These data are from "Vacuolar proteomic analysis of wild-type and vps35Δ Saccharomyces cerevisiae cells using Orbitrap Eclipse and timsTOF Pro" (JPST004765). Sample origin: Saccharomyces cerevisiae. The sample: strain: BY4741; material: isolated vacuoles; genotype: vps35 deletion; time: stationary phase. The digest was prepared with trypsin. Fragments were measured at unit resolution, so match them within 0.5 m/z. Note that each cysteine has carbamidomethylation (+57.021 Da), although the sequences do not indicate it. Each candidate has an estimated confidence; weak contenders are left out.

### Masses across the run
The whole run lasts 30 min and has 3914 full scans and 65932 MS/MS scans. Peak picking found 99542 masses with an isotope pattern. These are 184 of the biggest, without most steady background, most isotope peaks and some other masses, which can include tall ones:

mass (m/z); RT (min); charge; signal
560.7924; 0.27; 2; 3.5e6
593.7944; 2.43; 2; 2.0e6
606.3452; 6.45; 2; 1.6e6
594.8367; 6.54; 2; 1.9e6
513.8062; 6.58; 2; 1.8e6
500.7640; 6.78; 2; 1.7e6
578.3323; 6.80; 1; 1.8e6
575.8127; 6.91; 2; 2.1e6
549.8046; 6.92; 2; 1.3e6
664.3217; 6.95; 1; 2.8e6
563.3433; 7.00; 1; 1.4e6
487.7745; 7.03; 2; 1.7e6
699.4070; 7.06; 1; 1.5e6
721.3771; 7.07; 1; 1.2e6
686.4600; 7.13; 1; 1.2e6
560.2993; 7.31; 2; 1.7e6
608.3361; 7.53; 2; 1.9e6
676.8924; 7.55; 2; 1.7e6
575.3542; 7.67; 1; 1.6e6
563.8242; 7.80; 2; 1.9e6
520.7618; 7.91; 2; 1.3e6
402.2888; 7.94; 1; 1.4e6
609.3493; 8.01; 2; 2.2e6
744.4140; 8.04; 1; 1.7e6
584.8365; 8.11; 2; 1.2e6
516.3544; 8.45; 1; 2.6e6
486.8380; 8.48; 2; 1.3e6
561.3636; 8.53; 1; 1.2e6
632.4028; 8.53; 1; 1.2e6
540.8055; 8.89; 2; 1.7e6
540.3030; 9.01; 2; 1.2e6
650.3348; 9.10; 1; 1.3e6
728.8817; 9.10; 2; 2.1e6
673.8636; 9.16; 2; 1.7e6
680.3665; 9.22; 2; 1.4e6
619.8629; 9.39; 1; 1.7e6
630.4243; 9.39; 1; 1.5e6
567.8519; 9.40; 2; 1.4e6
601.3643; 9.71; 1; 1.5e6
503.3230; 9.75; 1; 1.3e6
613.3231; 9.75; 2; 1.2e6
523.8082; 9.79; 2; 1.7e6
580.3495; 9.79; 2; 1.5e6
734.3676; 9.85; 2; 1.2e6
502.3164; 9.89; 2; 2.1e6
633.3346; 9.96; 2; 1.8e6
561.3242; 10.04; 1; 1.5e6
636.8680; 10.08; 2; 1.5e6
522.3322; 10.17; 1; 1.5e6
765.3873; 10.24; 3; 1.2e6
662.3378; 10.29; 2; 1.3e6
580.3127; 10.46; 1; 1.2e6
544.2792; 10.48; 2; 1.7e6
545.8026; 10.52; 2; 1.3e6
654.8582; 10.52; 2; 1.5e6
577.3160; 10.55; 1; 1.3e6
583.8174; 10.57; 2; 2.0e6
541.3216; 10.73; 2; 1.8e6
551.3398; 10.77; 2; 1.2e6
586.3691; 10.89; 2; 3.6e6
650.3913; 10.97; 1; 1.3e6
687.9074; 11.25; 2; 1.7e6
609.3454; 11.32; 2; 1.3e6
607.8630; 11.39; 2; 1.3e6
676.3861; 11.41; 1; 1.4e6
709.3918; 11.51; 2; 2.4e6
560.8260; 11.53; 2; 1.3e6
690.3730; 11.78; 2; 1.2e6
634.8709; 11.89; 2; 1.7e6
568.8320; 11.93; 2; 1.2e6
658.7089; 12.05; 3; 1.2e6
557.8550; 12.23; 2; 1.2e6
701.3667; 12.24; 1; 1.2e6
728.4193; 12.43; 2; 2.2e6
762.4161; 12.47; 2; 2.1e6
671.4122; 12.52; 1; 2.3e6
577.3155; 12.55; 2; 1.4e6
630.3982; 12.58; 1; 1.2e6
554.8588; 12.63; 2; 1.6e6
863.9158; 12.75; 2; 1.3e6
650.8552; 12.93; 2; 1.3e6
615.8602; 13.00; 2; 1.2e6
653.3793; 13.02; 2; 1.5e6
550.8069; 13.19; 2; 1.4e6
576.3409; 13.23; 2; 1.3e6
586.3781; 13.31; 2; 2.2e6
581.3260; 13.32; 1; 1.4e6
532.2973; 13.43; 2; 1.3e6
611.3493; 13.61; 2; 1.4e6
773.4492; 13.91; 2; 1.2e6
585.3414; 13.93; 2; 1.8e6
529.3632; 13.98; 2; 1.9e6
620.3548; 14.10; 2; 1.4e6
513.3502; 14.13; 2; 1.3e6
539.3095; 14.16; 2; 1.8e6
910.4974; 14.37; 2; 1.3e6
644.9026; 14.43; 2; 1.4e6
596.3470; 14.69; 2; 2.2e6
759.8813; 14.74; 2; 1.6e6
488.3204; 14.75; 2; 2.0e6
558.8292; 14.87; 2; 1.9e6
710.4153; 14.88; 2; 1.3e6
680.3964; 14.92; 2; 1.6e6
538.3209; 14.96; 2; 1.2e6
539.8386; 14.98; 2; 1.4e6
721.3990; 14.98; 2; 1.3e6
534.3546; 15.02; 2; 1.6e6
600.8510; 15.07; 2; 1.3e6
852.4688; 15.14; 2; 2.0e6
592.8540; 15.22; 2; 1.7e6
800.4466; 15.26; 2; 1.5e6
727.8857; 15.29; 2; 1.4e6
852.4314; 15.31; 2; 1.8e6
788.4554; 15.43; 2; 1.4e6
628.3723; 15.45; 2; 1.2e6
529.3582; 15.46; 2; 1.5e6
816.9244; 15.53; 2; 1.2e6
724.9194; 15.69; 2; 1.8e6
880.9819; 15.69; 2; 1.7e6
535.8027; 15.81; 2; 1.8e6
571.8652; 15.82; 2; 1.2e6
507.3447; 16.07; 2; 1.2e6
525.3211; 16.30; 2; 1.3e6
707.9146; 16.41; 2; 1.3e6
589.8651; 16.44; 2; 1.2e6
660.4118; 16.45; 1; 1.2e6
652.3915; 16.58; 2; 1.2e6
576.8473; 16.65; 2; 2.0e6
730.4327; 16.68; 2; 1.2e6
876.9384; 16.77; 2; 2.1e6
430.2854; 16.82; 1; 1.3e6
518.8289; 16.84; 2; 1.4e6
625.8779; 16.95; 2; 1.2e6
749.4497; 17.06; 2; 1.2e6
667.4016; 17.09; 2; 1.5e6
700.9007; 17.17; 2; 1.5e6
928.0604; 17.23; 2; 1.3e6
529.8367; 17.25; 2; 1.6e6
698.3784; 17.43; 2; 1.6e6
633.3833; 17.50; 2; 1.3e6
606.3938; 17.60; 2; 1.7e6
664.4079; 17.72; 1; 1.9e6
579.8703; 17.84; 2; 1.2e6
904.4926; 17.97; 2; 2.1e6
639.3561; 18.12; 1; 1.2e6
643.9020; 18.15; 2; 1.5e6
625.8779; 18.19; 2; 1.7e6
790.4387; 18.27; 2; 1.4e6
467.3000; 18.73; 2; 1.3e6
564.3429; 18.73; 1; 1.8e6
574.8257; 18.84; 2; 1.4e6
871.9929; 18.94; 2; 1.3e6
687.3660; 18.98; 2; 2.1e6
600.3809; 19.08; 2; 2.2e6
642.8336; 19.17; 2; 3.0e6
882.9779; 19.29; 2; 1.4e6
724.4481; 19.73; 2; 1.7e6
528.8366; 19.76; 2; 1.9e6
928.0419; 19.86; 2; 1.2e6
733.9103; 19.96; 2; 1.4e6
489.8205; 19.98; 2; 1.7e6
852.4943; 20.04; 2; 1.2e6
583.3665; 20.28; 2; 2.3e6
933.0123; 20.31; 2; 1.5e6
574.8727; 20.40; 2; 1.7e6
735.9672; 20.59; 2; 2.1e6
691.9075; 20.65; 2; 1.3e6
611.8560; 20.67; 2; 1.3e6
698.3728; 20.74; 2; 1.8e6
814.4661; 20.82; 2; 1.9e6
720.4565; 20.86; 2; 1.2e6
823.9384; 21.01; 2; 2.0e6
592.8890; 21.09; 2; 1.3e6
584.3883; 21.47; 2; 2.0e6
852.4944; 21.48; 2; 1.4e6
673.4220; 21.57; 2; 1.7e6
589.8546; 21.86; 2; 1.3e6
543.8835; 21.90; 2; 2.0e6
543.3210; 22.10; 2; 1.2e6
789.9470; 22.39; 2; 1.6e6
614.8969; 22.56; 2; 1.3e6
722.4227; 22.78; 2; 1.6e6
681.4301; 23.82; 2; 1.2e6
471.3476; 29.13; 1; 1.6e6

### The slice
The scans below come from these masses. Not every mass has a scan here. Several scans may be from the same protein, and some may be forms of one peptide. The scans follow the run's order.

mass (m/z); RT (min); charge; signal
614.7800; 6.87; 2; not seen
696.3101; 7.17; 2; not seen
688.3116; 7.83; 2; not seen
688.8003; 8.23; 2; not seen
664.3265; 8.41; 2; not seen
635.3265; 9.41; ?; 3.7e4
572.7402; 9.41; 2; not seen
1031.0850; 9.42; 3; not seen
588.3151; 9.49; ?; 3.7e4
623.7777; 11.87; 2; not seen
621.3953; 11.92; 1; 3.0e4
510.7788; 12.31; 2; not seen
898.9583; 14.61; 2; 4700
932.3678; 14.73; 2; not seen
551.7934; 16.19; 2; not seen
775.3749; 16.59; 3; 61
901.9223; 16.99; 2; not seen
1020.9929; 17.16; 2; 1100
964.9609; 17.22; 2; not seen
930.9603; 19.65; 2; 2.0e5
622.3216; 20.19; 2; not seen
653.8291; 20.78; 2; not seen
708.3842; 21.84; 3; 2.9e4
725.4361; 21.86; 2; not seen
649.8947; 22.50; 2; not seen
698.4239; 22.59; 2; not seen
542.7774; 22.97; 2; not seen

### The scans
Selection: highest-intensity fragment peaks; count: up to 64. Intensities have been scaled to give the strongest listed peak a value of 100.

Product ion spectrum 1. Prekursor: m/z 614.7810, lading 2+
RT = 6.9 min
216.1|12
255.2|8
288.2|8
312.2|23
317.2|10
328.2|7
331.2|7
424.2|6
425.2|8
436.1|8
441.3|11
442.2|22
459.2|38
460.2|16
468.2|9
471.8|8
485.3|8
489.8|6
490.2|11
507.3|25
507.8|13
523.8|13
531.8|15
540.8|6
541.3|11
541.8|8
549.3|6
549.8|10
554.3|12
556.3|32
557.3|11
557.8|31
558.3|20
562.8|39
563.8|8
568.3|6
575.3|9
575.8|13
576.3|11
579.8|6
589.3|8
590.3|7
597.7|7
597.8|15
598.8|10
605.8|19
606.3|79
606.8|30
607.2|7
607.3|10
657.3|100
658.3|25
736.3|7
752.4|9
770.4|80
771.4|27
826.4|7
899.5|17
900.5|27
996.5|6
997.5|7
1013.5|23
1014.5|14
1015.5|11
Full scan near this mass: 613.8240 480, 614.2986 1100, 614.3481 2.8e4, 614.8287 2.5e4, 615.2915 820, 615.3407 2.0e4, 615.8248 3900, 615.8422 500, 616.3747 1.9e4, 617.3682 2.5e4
Ions assigned: b2 216.1; y2 312.2; y3-NH3 424.2; y3 441.3; b4-NH3 442.2; b4 459.2; b4 isotope 460.2; y8^2 507.3; b5-H2O 554.3; y4 556.3; y4 isotope 557.3; y9^2 557.8; precursor-H2O^2 605.8; y5 657.3; y5 isotope 658.3; y6-H2O 752.4; y6 770.4; y6 isotope 771.4; y7 899.5; b8-NH3 900.5; y8-NH3 996.5; y8 1013.5; y8 isotope 1014.5
ID: NTNELTDEHR
Estimated confidence: 0.99
Protein: Regulatory protein PHO2 (PHO2, P07269)

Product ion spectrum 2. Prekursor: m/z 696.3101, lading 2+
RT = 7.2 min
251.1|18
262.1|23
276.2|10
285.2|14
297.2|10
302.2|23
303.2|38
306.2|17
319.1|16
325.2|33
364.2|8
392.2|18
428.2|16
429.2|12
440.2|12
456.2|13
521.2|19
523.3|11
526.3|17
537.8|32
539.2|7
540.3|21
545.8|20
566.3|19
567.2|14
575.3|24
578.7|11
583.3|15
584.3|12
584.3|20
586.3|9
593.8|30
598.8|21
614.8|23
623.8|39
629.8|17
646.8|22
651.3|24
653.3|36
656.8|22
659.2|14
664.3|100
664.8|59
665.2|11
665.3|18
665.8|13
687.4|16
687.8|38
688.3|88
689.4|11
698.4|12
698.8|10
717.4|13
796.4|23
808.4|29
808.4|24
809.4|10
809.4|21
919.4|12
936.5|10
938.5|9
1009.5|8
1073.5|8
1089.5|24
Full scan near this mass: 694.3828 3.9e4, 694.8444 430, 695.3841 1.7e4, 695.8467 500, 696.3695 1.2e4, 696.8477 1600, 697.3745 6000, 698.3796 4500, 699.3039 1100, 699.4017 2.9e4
Ions assigned: b2 262.1; y2-H2O 285.2; b3-NH3 302.2; y2 303.2; b3 319.1; a4 428.2; b4 456.2; b5 584.3; precursor-H2O^2 687.4; y6 808.4; y7-NH3 919.4; y7 936.5; y8 1073.5; b9 1089.5
ID: M[Oxidation]NGHQLNYDQR
Estimated confidence: 0.99
Protein: Uncharacterized protein YMR160W (YMR160W, Q03823)

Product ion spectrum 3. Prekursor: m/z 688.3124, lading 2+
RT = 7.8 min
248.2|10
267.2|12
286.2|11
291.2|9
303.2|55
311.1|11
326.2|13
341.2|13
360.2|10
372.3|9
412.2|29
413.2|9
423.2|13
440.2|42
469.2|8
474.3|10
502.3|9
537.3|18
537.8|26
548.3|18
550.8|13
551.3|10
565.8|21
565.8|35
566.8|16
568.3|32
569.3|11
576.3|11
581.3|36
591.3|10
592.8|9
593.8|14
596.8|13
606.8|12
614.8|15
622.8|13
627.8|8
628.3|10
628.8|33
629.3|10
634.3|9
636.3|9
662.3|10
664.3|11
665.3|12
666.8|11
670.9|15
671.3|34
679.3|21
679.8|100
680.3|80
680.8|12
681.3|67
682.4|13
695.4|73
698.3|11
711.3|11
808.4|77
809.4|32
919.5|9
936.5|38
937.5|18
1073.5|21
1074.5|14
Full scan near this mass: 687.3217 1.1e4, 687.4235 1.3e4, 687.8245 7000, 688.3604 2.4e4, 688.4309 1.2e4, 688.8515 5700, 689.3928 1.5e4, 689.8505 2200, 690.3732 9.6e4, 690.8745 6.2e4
Relative to scan 2, the neutral mass is about 16.00 Da lighter. The peaks in common include scan 2's y2, y6 and y7. Shifted by that mass: that scan's b4 to 440.2, b5 to 568.3.
Ions assigned: y2-NH3 or b3-NH3 286.2; y2 303.2; a4 412.2; b4-NH3 423.2; b4 440.2; y8^2 or b9^2 537.3; b5-NH3 551.3; y9^2 565.8; b5 568.3; b5 isotope 569.3; y4 581.3; y10^2 622.8; b6-NH3 664.3; precursor-H2O^2 679.3; y5 695.4; y6 808.4; y6 isotope 809.4; y7-NH3 919.5; y7 936.5; y7 isotope 937.5; b9 or y8 1073.5
ID: MNGHQLNYDQR
Estimated confidence: 0.99
Protein: Uncharacterized protein YMR160W (YMR160W, Q03823)

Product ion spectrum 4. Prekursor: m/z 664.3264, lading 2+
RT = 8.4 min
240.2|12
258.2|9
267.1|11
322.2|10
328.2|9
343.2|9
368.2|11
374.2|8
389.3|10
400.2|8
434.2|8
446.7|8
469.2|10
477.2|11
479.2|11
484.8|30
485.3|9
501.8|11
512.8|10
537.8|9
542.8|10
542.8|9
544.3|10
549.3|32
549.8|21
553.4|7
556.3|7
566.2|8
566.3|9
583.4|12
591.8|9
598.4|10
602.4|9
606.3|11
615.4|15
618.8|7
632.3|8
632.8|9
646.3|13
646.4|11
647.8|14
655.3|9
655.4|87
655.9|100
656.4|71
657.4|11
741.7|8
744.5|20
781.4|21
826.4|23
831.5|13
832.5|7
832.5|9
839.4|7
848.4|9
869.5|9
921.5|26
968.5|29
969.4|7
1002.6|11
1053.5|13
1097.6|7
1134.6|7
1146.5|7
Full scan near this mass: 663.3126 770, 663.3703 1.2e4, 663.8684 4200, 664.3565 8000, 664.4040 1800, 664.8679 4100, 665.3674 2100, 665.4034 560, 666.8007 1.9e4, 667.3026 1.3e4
Ions assigned: y2-NH3 258.2; y3 389.3; a4 469.2; b4-H2O 479.2; y8^2 484.8; y9^2 549.3; a5 556.3; b5-H2O 566.3; y5-NH3 598.4; y5 615.4; precursor-H2O^2 655.4; y6 744.5; b7 826.4; y7 831.5; y7 isotope 832.5; b8-H2O 921.5; y8 968.5; y8 isotope 969.4; b9 1053.5; y9 1097.6
ID: ETEHSELLNQK
Estimated confidence: 0.99
Protein: Syntaxin UFE1 (UFE1, P41834)

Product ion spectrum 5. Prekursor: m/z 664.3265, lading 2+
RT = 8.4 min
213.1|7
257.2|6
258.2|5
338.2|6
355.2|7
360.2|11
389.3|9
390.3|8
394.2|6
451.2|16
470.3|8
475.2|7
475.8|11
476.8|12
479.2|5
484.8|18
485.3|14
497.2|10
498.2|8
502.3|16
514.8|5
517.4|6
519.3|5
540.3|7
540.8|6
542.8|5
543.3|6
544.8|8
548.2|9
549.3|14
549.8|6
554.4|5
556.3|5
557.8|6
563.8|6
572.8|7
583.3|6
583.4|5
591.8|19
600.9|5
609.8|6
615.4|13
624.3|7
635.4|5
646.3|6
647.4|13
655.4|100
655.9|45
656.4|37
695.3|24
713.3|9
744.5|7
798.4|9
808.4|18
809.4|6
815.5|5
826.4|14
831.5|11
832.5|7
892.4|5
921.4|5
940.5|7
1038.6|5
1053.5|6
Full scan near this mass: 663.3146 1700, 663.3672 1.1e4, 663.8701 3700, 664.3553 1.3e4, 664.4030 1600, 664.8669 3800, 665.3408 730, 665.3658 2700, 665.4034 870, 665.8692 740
The same precursor as scan 4 and at about the same time. The peaks in common include that scan's b7, b9, y3, y5, y6, y7, y8^2 and y9^2.
Ions assigned: b2-H2O 213.1; y2-H2O 257.2; b3 360.2; y3 389.3; b8^2 470.3; y8-H2O^2 475.8; b4-H2O 479.2; y8^2 484.8; b4 497.2; y4 502.3; y9^2 549.3; a5 556.3; y5 615.4; precursor-H2O^2 655.4; b6-H2O 695.3; b6 713.3; y6 744.5; a7 798.4; b7-H2O 808.4; b7-H2O isotope 809.4; b7 826.4; y7 831.5; b9 1053.5
ID: ETEHSELLNQK
Estimated confidence: 0.99
Protein: Syntaxin UFE1 (UFE1, P41834)

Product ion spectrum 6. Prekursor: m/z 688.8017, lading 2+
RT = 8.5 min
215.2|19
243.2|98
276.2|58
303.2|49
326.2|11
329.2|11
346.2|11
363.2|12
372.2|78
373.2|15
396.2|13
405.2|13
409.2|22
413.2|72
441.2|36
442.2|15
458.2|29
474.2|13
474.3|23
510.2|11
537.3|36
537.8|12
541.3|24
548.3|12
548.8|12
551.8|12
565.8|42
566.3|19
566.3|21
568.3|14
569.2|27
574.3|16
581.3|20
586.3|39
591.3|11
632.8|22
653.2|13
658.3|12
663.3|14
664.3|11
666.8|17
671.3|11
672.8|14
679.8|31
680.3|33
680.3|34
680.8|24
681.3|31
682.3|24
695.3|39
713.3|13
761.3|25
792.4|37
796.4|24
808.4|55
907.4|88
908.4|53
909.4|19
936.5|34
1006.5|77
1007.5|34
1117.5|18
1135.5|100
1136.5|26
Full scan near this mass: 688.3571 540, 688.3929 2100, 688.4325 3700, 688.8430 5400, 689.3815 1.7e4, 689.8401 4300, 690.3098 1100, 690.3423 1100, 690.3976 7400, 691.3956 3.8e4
Compared with scan 3, this peptide measures about 0.98 Da heavier. Shared peaks include scan 3's y2, y4, y5, y6, y7 and y9^2.
Ions assigned: a3 276.2; y2 303.2; a4 413.2; b4 441.2; b4 isotope 442.2; y8^2 537.3; a5 541.3; y9^2 565.8; b5 569.2; y4 581.3; precursor-H2O^2 679.8; y5 695.3; b7 796.4; y6 808.4; y7 936.5
ID: MN[Deamidated]GHQLNYDQR
Estimated confidence: 0.99
Protein: Uncharacterized protein YMR160W (YMR160W, Q03823)

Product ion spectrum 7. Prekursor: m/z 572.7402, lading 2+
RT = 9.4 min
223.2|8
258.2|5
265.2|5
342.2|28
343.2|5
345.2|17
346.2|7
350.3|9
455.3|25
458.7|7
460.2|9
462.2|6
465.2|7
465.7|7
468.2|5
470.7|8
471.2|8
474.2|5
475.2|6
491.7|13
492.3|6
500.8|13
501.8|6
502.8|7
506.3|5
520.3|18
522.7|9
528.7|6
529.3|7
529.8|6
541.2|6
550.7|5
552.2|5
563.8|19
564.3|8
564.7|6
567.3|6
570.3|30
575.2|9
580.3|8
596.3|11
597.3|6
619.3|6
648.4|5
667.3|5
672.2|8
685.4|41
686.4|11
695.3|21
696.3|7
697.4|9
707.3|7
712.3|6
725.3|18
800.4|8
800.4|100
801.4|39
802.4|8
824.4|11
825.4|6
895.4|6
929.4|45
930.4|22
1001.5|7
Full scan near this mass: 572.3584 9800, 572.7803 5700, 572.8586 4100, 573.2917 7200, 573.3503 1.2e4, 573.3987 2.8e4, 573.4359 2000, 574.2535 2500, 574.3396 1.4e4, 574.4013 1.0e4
Ions assigned: y3 342.2; b4 345.2; y4 455.3; b5 460.2; y8^2 465.2; y9-H2O^2 491.7; y9^2 500.8; b10^2 or y10-H2O^2 520.3; y10^2 529.3; y5-H2O 552.2; precursor-H2O^2 563.8; y5 570.3; b6 575.2; y6-H2O 667.3; b7-H2O 672.2; y6 685.4; y6 isotope 686.4; y7 800.4; y7 isotope 801.4; y8 929.4; y8 isotope 930.4
ID: SGAEDDDIHVS
Estimated confidence: 0.99
Protein: Protein transport protein YIF1 (YIF1, P53845)

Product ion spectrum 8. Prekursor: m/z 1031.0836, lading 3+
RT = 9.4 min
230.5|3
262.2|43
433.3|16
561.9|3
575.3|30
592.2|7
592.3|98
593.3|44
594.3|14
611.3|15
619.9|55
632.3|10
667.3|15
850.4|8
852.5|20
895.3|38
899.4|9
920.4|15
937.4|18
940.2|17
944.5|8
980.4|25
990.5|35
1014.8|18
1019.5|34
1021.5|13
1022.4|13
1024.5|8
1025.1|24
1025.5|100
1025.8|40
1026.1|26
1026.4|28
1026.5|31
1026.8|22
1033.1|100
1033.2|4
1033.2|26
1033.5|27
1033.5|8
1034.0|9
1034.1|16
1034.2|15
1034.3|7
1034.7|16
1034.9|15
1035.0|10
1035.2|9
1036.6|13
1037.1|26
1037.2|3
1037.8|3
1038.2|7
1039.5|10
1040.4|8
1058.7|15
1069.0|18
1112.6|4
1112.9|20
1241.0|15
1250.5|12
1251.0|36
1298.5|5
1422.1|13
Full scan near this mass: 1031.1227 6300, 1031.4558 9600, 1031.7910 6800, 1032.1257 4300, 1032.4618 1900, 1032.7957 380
Ions assigned: b5-NH3 or y15^3 575.3; b5 592.3; b5 isotope 593.3; y5 611.3; b6-NH3 632.3; b8 850.4; b9-NH3 920.4; b9 937.4; b19^2 1026.1; y18^2 1034.7; y19-H2O^2 1069.0; y20-H2O^2 1112.6; b23^2 1241.0; y23^2 1250.5
ID: SYNNLGSNSSTNENDSNDHDSNNDFTTK
Estimated confidence: 0.40
Protein: Uncharacterized protein YMR160W (YMR160W, Q03823), if the peptide is right

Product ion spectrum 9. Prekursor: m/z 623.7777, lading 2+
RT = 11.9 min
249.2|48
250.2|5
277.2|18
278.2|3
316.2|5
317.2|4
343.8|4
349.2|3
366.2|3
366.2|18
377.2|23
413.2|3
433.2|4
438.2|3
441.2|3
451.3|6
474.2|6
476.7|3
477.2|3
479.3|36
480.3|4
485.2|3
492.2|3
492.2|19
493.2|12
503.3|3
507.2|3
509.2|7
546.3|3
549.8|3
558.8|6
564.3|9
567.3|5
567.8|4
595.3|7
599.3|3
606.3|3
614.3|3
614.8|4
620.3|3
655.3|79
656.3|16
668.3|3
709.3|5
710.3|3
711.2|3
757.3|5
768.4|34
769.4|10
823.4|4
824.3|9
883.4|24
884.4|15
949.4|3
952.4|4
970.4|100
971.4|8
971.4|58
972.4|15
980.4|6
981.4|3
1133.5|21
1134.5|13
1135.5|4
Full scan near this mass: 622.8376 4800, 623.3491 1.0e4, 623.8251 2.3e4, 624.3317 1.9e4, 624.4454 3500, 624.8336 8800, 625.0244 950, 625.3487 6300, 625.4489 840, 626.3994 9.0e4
Ions assigned: a2 249.2; b2 277.2; y3 377.2; a4 451.3; y4-H2O 474.2; b4 479.3; b4 isotope 480.3; y4 492.2; a5 564.3; y9^2 567.3; precursor-H2O^2 614.8; y5 655.3; y5 isotope 656.3; y6 768.4; y6 isotope 769.4; y7 883.4; y7 isotope 884.4; y8-H2O 952.4; y8 970.4; y8 isotope 971.4; y9 1133.5; y9 isotope 1134.5
ID: IYSDIYDDDK
Estimated confidence: 0.99
Protein: Uncharacterized protein YMR160W (YMR160W, Q03823)

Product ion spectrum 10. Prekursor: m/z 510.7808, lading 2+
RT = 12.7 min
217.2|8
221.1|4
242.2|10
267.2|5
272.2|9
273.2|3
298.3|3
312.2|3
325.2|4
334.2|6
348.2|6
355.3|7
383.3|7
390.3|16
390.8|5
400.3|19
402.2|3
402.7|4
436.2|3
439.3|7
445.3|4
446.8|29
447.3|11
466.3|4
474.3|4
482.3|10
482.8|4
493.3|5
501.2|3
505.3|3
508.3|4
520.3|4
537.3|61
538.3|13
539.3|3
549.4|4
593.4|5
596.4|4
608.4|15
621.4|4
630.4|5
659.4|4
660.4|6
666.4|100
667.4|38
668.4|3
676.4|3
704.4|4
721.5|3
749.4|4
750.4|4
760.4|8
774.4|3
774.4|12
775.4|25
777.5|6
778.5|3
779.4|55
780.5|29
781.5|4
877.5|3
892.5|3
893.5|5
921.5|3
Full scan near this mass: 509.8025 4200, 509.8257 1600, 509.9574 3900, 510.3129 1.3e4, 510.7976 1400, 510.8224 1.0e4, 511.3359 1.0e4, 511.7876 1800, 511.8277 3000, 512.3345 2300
Ions assigned: b3 242.2; y2 272.2; b4 355.3; y3-NH3 383.3; y6^2 390.3; y3 400.3; y7^2 446.8; b5-H2O 466.3; y8^2 482.3; y4-NH3 520.3; y4 537.3; y4 isotope 538.3; a6 593.4; b6 621.4; y5 666.4; y5 isotope 667.4; a7 721.5; b7 749.4; y6 779.4; y6 isotope 780.5; y7 892.5
ID: GALIEHQPR
Estimated confidence: 0.99
Protein: eIF-2-alpha kinase activator GCN1 (GCN1, P33892)

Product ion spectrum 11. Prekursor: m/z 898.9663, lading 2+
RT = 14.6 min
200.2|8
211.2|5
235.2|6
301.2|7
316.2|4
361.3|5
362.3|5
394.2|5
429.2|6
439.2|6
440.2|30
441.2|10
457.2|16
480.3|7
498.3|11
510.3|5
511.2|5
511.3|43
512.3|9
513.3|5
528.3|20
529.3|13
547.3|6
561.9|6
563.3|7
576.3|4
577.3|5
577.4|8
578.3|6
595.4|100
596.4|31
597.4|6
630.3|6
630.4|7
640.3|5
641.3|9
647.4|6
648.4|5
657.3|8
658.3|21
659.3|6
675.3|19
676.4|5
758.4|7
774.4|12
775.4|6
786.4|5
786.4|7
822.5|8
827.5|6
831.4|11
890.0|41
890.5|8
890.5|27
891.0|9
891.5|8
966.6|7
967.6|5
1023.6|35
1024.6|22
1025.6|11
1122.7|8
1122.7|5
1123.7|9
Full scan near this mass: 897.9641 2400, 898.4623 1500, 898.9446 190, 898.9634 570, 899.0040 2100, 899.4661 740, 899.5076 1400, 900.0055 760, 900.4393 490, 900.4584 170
Ions assigned: a2 200.2; b2-NH3 211.2; y3 361.3; a4 429.2; b4-H2O 439.2; b4-NH3 440.2; b4-NH3 isotope 441.2; b4 457.2; y4-H2O 480.3; y4 498.3; b5-H2O 510.3; b5-NH3 511.3; b5-NH3 isotope 512.3; b5 528.3; y11^2 561.9; y5-H2O 577.4; y5 595.4; y5 isotope 596.4; a6 647.4; b6-H2O 657.3; b6-NH3 658.3; b6-NH3 isotope 659.3; b6 675.3; b6 isotope 676.4; b7 774.4; b7 isotope 775.4; y7 822.5; b8 831.4; precursor-H2O^2 890.0; y9 966.6; y9 isotope 967.6; y10 1023.6; y10 isotope 1024.6; y11 1122.7
ID: QVNDAFVGGSNIPHTLK
Estimated confidence: 0.99
Protein: Regulatory protein PHO2 (PHO2, P07269)

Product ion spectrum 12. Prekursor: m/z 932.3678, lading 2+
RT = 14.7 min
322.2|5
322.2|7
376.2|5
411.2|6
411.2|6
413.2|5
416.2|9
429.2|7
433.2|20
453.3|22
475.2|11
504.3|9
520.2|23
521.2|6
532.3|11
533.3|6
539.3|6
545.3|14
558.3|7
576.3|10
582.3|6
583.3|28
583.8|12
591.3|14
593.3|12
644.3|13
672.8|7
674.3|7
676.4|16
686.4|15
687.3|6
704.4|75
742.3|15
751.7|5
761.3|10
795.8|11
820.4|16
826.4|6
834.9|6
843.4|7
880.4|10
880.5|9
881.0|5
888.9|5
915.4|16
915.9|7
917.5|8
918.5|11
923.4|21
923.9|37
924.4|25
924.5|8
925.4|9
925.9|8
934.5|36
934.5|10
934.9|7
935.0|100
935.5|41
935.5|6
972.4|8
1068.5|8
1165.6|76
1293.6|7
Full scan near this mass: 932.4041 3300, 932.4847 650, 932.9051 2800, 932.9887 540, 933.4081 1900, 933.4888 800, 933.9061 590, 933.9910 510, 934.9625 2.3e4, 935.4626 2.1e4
Ions assigned: y2 322.2; y3 453.3; b4 520.2; b4 isotope 521.2; y4 582.3; y10^2 644.3; y11^2 672.8; b6-NH3 674.3; y5 742.3; b7-NH3 761.3; y6-NH3 826.4; y6 843.4; precursor-H2O^2 923.4; y7 972.4; y8-H2O 1068.5
ID: QEDFGNSNETCEMFR
Estimated confidence: 0.99
Protein: Syntaxin UFE1 (UFE1, P41834)

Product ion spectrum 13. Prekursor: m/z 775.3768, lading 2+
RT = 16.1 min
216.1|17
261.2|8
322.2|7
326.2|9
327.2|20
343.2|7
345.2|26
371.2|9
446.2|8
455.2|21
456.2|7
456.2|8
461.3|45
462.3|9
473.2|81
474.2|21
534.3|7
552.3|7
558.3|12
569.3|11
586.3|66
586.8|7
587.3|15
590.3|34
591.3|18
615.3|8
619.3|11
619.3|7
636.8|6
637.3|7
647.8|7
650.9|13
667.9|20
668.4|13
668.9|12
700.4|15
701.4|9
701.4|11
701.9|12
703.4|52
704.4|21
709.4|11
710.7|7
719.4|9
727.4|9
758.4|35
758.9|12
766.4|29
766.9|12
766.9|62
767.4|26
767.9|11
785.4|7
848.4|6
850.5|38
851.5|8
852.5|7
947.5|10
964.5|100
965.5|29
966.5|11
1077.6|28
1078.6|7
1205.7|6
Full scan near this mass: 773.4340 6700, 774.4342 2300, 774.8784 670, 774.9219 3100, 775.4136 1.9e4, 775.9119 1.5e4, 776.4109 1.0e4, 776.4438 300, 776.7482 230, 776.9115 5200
Ions assigned: b2 216.1; b3-H2O 327.2; y6-H2O^2 343.2; b3 345.2; b4-H2O 455.2; y4 461.3; y4 isotope 462.3; b4 473.2; b4 isotope 474.2; a5 558.3; b5-NH3 569.3; b5 586.3; y5 590.3; y5 isotope 591.3; y11^2 667.9; b6 700.4; y6 703.4; y6 isotope 704.4; precursor-H2O^2 766.4; y7 850.5; y7 isotope 851.5; y8-NH3 947.5; y8 964.5; y8 isotope 965.5; y9 1077.6; y9 isotope 1078.6; y10 1205.7
ID: NTEQINFLENEAK
Estimated confidence: 0.99
Protein: Uncharacterized protein YMR160W (YMR160W, Q03823)

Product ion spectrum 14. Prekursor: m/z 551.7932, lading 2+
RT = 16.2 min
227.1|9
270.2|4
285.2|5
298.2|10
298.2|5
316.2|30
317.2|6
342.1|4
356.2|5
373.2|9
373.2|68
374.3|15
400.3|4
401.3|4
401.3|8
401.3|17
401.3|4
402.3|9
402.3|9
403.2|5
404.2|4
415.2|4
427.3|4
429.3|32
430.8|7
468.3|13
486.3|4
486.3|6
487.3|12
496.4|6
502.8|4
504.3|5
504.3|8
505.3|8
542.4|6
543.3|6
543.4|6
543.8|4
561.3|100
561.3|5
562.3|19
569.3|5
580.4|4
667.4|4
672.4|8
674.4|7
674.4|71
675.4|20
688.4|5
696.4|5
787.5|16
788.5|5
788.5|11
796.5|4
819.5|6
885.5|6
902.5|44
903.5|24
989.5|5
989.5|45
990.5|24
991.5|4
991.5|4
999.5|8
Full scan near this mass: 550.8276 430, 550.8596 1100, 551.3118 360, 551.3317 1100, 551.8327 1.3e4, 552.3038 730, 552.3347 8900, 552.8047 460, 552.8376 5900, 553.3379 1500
Ions assigned: b3-H2O 298.2; b3 316.2; y3-NH3 356.2; y3 373.2; y3 isotope 374.3; a4 401.3; b4 429.3; y4-NH3 487.3; y4 504.3; b5 542.4; y5 561.3; y6 674.4; y6 isotope 675.4; y7 787.5; y7 isotope 788.5; y8-NH3 885.5; y8 902.5; y8 isotope 903.5; y9 989.5; y9 isotope 990.5
ID: ISDLIGMPEK
Estimated confidence: 0.99
Protein: Regulatory protein PHO2 (PHO2, P07269)

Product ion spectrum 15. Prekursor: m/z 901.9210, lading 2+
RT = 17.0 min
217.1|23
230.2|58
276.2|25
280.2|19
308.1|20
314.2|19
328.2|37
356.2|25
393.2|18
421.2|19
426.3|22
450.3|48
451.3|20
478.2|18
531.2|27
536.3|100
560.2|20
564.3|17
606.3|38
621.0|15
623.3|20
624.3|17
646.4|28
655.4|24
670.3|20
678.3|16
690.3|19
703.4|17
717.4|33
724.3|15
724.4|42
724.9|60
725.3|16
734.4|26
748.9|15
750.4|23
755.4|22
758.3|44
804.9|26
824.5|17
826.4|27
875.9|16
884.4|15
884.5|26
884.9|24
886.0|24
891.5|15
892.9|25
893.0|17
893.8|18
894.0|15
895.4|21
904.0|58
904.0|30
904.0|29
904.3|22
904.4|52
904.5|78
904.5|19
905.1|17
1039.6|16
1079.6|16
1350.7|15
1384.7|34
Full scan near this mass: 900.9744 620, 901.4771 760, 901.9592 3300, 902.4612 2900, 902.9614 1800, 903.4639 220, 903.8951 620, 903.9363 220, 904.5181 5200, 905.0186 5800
Ions assigned: a2 280.2; b2 308.1; a3 393.2; b3 421.2; y3 450.3; y3 isotope 451.3; b4 536.3; b5 623.3; y5 646.4; y6 703.4; b6 724.4; y8 891.5; precursor-H2O^2 892.9; y10 1079.6
ID: CFLDSTTSTSGPVFQR
Estimated confidence: 0.99
Protein: Uncharacterized protein YMR160W (YMR160W, Q03823)

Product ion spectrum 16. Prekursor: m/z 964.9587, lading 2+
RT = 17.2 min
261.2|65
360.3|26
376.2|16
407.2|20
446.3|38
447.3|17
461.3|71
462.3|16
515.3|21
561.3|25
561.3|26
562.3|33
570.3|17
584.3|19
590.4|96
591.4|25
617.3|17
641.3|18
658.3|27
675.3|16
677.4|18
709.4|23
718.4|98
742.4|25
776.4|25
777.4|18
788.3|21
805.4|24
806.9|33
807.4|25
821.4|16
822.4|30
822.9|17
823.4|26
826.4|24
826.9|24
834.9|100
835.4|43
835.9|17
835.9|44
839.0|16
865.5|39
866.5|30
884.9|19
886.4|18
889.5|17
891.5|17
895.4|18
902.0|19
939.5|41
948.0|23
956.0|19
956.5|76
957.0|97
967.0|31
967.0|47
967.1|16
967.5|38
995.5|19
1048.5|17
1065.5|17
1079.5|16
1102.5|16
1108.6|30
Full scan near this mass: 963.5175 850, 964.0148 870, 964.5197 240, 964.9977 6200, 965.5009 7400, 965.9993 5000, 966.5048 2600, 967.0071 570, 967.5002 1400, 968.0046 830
Ions assigned: y2 or b2 261.2; y3 360.3; b4 446.3; y4 461.3; y4 isotope 462.3; b5 561.3; y5 590.4; y5 isotope 591.4; b6-NH3 658.3; b6 675.3; y6 718.4; y12^2 742.4; b7-NH3 805.4; b7 822.4; y14^2 834.9; y7 865.5; y15^2 891.5; precursor-H2O^2 956.0
ID: FIGQDNFNQFQETVNK
Estimated confidence: 0.99
Protein: Protein transport protein YIF1 (YIF1, P53845)

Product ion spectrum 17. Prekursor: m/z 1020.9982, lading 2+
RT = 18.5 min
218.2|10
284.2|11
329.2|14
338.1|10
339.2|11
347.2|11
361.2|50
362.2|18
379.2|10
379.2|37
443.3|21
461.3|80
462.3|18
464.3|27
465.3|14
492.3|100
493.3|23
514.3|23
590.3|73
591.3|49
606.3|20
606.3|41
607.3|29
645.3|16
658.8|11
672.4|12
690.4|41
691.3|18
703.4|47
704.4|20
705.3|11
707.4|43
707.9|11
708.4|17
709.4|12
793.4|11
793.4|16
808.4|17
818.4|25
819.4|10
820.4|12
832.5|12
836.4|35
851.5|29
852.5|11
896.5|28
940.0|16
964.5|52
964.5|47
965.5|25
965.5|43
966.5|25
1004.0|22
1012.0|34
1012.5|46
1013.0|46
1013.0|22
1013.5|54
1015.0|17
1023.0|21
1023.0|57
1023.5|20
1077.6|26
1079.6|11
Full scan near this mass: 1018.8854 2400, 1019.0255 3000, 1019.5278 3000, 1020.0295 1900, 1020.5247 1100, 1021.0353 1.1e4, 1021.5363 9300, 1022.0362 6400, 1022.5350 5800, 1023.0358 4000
Compared with scan 13, this peptide measures about 491.24 Da heavier. The peaks in common include that scan's y4, y5, y6 and y8. Moved by the same mass: scan 13's b2 to 707.4 (b6 here), b3 to 836.4 (b7 here).
Ions assigned: y2 218.2; y3-H2O 329.2; y3 347.2; b3-H2O 361.2; b3 379.2; y4-H2O 443.3; y4 461.3; y4 isotope 462.3; a4 464.3; b4 492.3; b4 isotope 493.3; y5 590.3; b5 606.3; b6-NH3 690.4; b6-NH3 isotope 691.3; y6 703.4; y6 isotope 704.4; b6 707.4; a7 808.4; b7-H2O 818.4; b7 836.4; y8 964.5; precursor-H2O^2 1012.0; y9 or b9 1077.6
ID: YSQLNTEQINFLENEAK
Estimated confidence: 0.99
Protein: Uncharacterized protein YMR160W (YMR160W, Q03823)

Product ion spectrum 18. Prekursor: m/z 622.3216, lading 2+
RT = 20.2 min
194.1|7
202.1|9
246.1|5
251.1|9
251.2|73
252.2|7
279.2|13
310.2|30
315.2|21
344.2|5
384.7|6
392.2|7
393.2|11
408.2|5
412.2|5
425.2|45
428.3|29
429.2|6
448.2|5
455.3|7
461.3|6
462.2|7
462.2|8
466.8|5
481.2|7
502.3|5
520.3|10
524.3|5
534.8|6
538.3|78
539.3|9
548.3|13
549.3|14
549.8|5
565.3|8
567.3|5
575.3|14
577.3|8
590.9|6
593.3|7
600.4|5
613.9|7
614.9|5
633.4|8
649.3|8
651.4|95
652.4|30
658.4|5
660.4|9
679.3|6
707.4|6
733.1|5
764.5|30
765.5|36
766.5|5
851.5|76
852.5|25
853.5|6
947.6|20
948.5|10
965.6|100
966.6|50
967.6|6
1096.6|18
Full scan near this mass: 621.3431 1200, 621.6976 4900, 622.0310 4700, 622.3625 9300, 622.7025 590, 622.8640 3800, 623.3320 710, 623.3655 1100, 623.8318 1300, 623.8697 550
Ions assigned: a2 251.2; b2 279.2; y2 310.2; b3 393.2; y3-NH3 408.2; y3 425.2; b4-H2O 462.2; y4-H2O 520.3; y4 538.3; y4 isotope 539.3; a5 565.3; b5-H2O 575.3; b5 593.3; y5-H2O 633.4; y5 651.4; y5 isotope 652.4; y6 764.5; y7 851.5; y7 isotope 852.5; y8-H2O 947.6; y8 965.6; y8 isotope 966.6; y9 1096.6
ID: FMNSLILDYK
Estimated confidence: 0.99
Protein: Regulatory protein PHO2 (PHO2, P07269)

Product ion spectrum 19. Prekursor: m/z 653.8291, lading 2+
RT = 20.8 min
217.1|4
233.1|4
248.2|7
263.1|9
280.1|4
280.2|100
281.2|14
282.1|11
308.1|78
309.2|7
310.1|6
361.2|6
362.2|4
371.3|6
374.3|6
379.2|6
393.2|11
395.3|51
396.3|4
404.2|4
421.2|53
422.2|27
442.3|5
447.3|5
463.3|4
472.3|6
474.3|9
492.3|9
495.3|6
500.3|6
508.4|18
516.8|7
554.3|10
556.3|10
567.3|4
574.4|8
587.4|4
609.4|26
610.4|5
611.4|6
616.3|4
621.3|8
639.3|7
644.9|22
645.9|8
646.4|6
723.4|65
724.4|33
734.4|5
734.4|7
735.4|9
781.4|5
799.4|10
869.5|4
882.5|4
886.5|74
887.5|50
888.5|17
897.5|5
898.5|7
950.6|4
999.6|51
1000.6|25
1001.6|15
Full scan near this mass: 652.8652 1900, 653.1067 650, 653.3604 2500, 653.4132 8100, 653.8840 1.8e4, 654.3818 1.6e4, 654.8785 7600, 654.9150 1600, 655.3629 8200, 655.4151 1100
Ions assigned: y2 248.2; a2 280.2; b2 308.1; a3 393.2; y3 395.3; y3 isotope 396.3; b3 421.2; y8^2 500.3; y4 508.4; a4 556.3; y5 609.4; y5 isotope 610.4; precursor-H2O^2 644.9; y6 723.4; y6 isotope 724.4; b6-H2O 781.4; b6 799.4; y7-NH3 869.5; y7 886.5; y7 isotope 887.5; y8 999.6; y8 isotope 1000.6
ID: CFLYNTIFTK
Estimated confidence: 0.99
Protein: Uncharacterized protein YMR160W (YMR160W, Q03823)

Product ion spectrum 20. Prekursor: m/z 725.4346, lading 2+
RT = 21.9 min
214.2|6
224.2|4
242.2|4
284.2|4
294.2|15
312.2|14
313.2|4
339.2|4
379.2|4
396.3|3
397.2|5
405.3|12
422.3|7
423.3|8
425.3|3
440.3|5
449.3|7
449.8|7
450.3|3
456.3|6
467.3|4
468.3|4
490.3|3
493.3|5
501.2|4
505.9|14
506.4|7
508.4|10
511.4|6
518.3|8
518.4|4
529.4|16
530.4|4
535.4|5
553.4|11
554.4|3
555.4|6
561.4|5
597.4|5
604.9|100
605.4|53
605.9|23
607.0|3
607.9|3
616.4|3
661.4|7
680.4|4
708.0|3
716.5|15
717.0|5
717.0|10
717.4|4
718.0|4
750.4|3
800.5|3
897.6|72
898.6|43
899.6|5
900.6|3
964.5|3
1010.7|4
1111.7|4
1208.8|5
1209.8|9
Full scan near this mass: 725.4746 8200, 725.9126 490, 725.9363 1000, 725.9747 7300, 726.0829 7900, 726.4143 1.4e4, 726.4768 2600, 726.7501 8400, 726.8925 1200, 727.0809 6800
Ions assigned: a2 214.2; b2-H2O 224.2; b2 242.2; b3 339.2; b4-H2O 422.3; b4-NH3 423.3; b4 440.3; y9^2 449.3; y10^2 505.9; y5-H2O 511.4; y5 529.4; y5 isotope 530.4; b5-H2O 535.4; b5 553.4; b5 isotope 554.4; y12^2 604.9; y6 616.4; y13^2 661.4; precursor-H2O^2 716.5; y8 800.5; y9 897.6; y9 isotope 898.6; y10 1010.7; y11 1111.7; y12 1208.8
ID: QIPTIPALSPLTAK
Estimated confidence: 0.99
Protein: Mitochondrial import receptor subunit TOM40 (TOM40, P23644)

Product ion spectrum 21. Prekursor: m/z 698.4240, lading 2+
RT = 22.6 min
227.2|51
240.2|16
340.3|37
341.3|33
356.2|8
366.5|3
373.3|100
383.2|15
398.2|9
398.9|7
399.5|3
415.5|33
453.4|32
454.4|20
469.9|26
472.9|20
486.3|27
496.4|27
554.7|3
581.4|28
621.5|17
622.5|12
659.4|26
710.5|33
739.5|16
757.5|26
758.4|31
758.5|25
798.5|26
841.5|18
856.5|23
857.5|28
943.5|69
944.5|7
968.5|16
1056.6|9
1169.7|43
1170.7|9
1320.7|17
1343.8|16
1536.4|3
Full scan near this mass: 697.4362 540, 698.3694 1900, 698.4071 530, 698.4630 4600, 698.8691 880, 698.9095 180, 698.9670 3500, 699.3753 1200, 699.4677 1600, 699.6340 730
Ions assigned: b2 227.2; b3 340.3; y3-NH3 356.2; y3 373.3; b4 453.4; y4 486.3; b6-H2O 621.5; a7 710.5; y7 757.5; y8 856.5; y9 943.5; y9 isotope 944.5; y10 1056.6; y11 1169.7; y11 isotope 1170.7
ID: IIIISVVGDLPEK
Estimated confidence: 0.99
Protein: Uncharacterized protein YMR160W (YMR160W, Q03823)

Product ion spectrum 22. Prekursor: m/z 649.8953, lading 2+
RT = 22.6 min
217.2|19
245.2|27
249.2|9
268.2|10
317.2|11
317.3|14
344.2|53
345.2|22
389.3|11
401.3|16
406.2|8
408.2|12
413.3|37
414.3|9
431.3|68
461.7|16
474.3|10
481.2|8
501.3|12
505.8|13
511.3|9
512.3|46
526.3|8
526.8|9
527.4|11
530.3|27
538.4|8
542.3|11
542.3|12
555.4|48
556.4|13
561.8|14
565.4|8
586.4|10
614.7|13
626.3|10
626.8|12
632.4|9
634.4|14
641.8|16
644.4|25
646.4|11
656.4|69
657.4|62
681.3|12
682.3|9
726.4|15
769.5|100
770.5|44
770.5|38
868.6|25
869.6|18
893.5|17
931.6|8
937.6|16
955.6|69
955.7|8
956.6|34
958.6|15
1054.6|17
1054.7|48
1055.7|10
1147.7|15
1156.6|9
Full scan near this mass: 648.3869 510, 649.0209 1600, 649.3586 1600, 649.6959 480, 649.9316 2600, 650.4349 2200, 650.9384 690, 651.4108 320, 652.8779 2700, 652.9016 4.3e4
Ions assigned: a2 217.2; b2 245.2; b3 344.2; y3 401.3; b4-H2O 413.3; b4-H2O isotope 414.3; b4 431.3; b5-H2O 512.3; b5 530.3; y5-NH3 538.4; y5 555.4; y5 isotope 556.4; y6 656.4; b7-H2O 726.4; y7 769.5; y7 isotope 770.5; y8 868.6; y9-H2O 937.6; y9 955.6; y10 1054.7; y10 isotope 1055.7
ID: PFVSVITGPLIR
Estimated confidence: 0.99
Protein: eIF-2-alpha kinase activator GCN1 (GCN1, P33892)

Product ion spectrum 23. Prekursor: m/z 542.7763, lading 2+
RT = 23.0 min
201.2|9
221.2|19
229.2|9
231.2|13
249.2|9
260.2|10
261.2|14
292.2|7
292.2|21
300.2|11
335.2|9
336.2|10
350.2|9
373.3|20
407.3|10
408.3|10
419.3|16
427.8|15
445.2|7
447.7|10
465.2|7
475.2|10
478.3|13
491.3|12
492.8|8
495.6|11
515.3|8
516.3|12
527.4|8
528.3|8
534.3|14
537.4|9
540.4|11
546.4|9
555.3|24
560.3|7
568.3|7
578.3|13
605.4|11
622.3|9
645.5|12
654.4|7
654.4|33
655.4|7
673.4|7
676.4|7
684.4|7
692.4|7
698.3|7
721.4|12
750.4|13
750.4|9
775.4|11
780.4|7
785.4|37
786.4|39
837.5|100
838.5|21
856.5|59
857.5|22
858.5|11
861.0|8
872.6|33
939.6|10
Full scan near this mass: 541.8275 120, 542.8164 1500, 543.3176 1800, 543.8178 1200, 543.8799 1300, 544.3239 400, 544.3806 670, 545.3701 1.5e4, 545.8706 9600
Ions assigned: a2 201.2; b2 229.2; b3 300.2; y3 408.3; y4 555.3; y5 654.4; y5 isotope 655.4; y6 785.4; y7 856.5; y7 isotope 857.5
ID: DLAMVFNFK
Estimated confidence: 0.90
Protein: Origin recognition complex subunit 3 (ORC3, P54790)

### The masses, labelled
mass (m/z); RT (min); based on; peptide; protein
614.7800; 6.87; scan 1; NTNELTDEHR; PHO2
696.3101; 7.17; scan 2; M[Oxidation]NGHQLNYDQR; YMR160W
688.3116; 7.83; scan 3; MNGHQLNYDQR; YMR160W
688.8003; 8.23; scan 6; MN[Deamidated]GHQLNYDQR; YMR160W
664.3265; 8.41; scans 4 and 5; ETEHSELLNQK; UFE1
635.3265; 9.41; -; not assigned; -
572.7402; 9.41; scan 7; SGAEDDDIHVS; YIF1
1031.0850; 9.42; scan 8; SYNNLGSNSSTNENDSNDHDSNNDFTTK (only a guess); YMR160W, if the peptide is right
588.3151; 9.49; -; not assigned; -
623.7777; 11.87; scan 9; IYSDIYDDDK; YMR160W
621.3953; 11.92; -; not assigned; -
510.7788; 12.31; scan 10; GALIEHQPR; GCN1
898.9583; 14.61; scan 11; QVNDAFVGGSNIPHTLK; PHO2
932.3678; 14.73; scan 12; QEDFGNSNETCEMFR; UFE1
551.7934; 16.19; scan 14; ISDLIGMPEK; PHO2
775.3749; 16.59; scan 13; NTEQINFLENEAK; YMR160W
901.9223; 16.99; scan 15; CFLDSTTSTSGPVFQR; YMR160W
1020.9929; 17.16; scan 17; YSQLNTEQINFLENEAK; YMR160W
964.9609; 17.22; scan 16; FIGQDNFNQFQETVNK; YIF1
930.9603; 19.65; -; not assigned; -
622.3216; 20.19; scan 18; FMNSLILDYK; PHO2
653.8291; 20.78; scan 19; CFLYNTIFTK; YMR160W
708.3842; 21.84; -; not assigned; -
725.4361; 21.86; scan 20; QIPTIPALSPLTAK; TOM40
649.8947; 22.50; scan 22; PFVSVITGPLIR; GCN1
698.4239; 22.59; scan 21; IIIISVVGDLPEK; YMR160W
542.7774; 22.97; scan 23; DLAMVFNFK; ORC3

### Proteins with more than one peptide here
- Scans 1, 11, 14 and 18: 4 peptides of Regulatory protein PHO2 (PHO2, P07269). These scans cover residues 110-119, 377-393, 401-410 and 548-557 of its 559 residues.
- Scans 2, 3, 6, 9, 13, 15, 17, 19 and 21: 7 peptides of Uncharacterized protein YMR160W (YMR160W, Q03823). These scans cover residues 111-127, 247-259, 614-624, 664-673, 677-686 and 749-764 of its 816 residues. Scan 8 may belong here too.
- Scans 4, 5 and 12: 2 peptides of Syntaxin UFE1 (UFE1, P41834). These scans cover residues 34-48 and 248-258 of its 346 residues.
- Scans 7 and 16: 2 peptides of Protein transport protein YIF1 (YIF1, P53845). These scans cover residues 78-93 and 275-285 of its 314 residues.
- Scans 10 and 22: 2 peptides of eIF-2-alpha kinase activator GCN1 (GCN1, P33892). These scans cover residues 2248-2259 and 2320-2328 of its 2672 residues.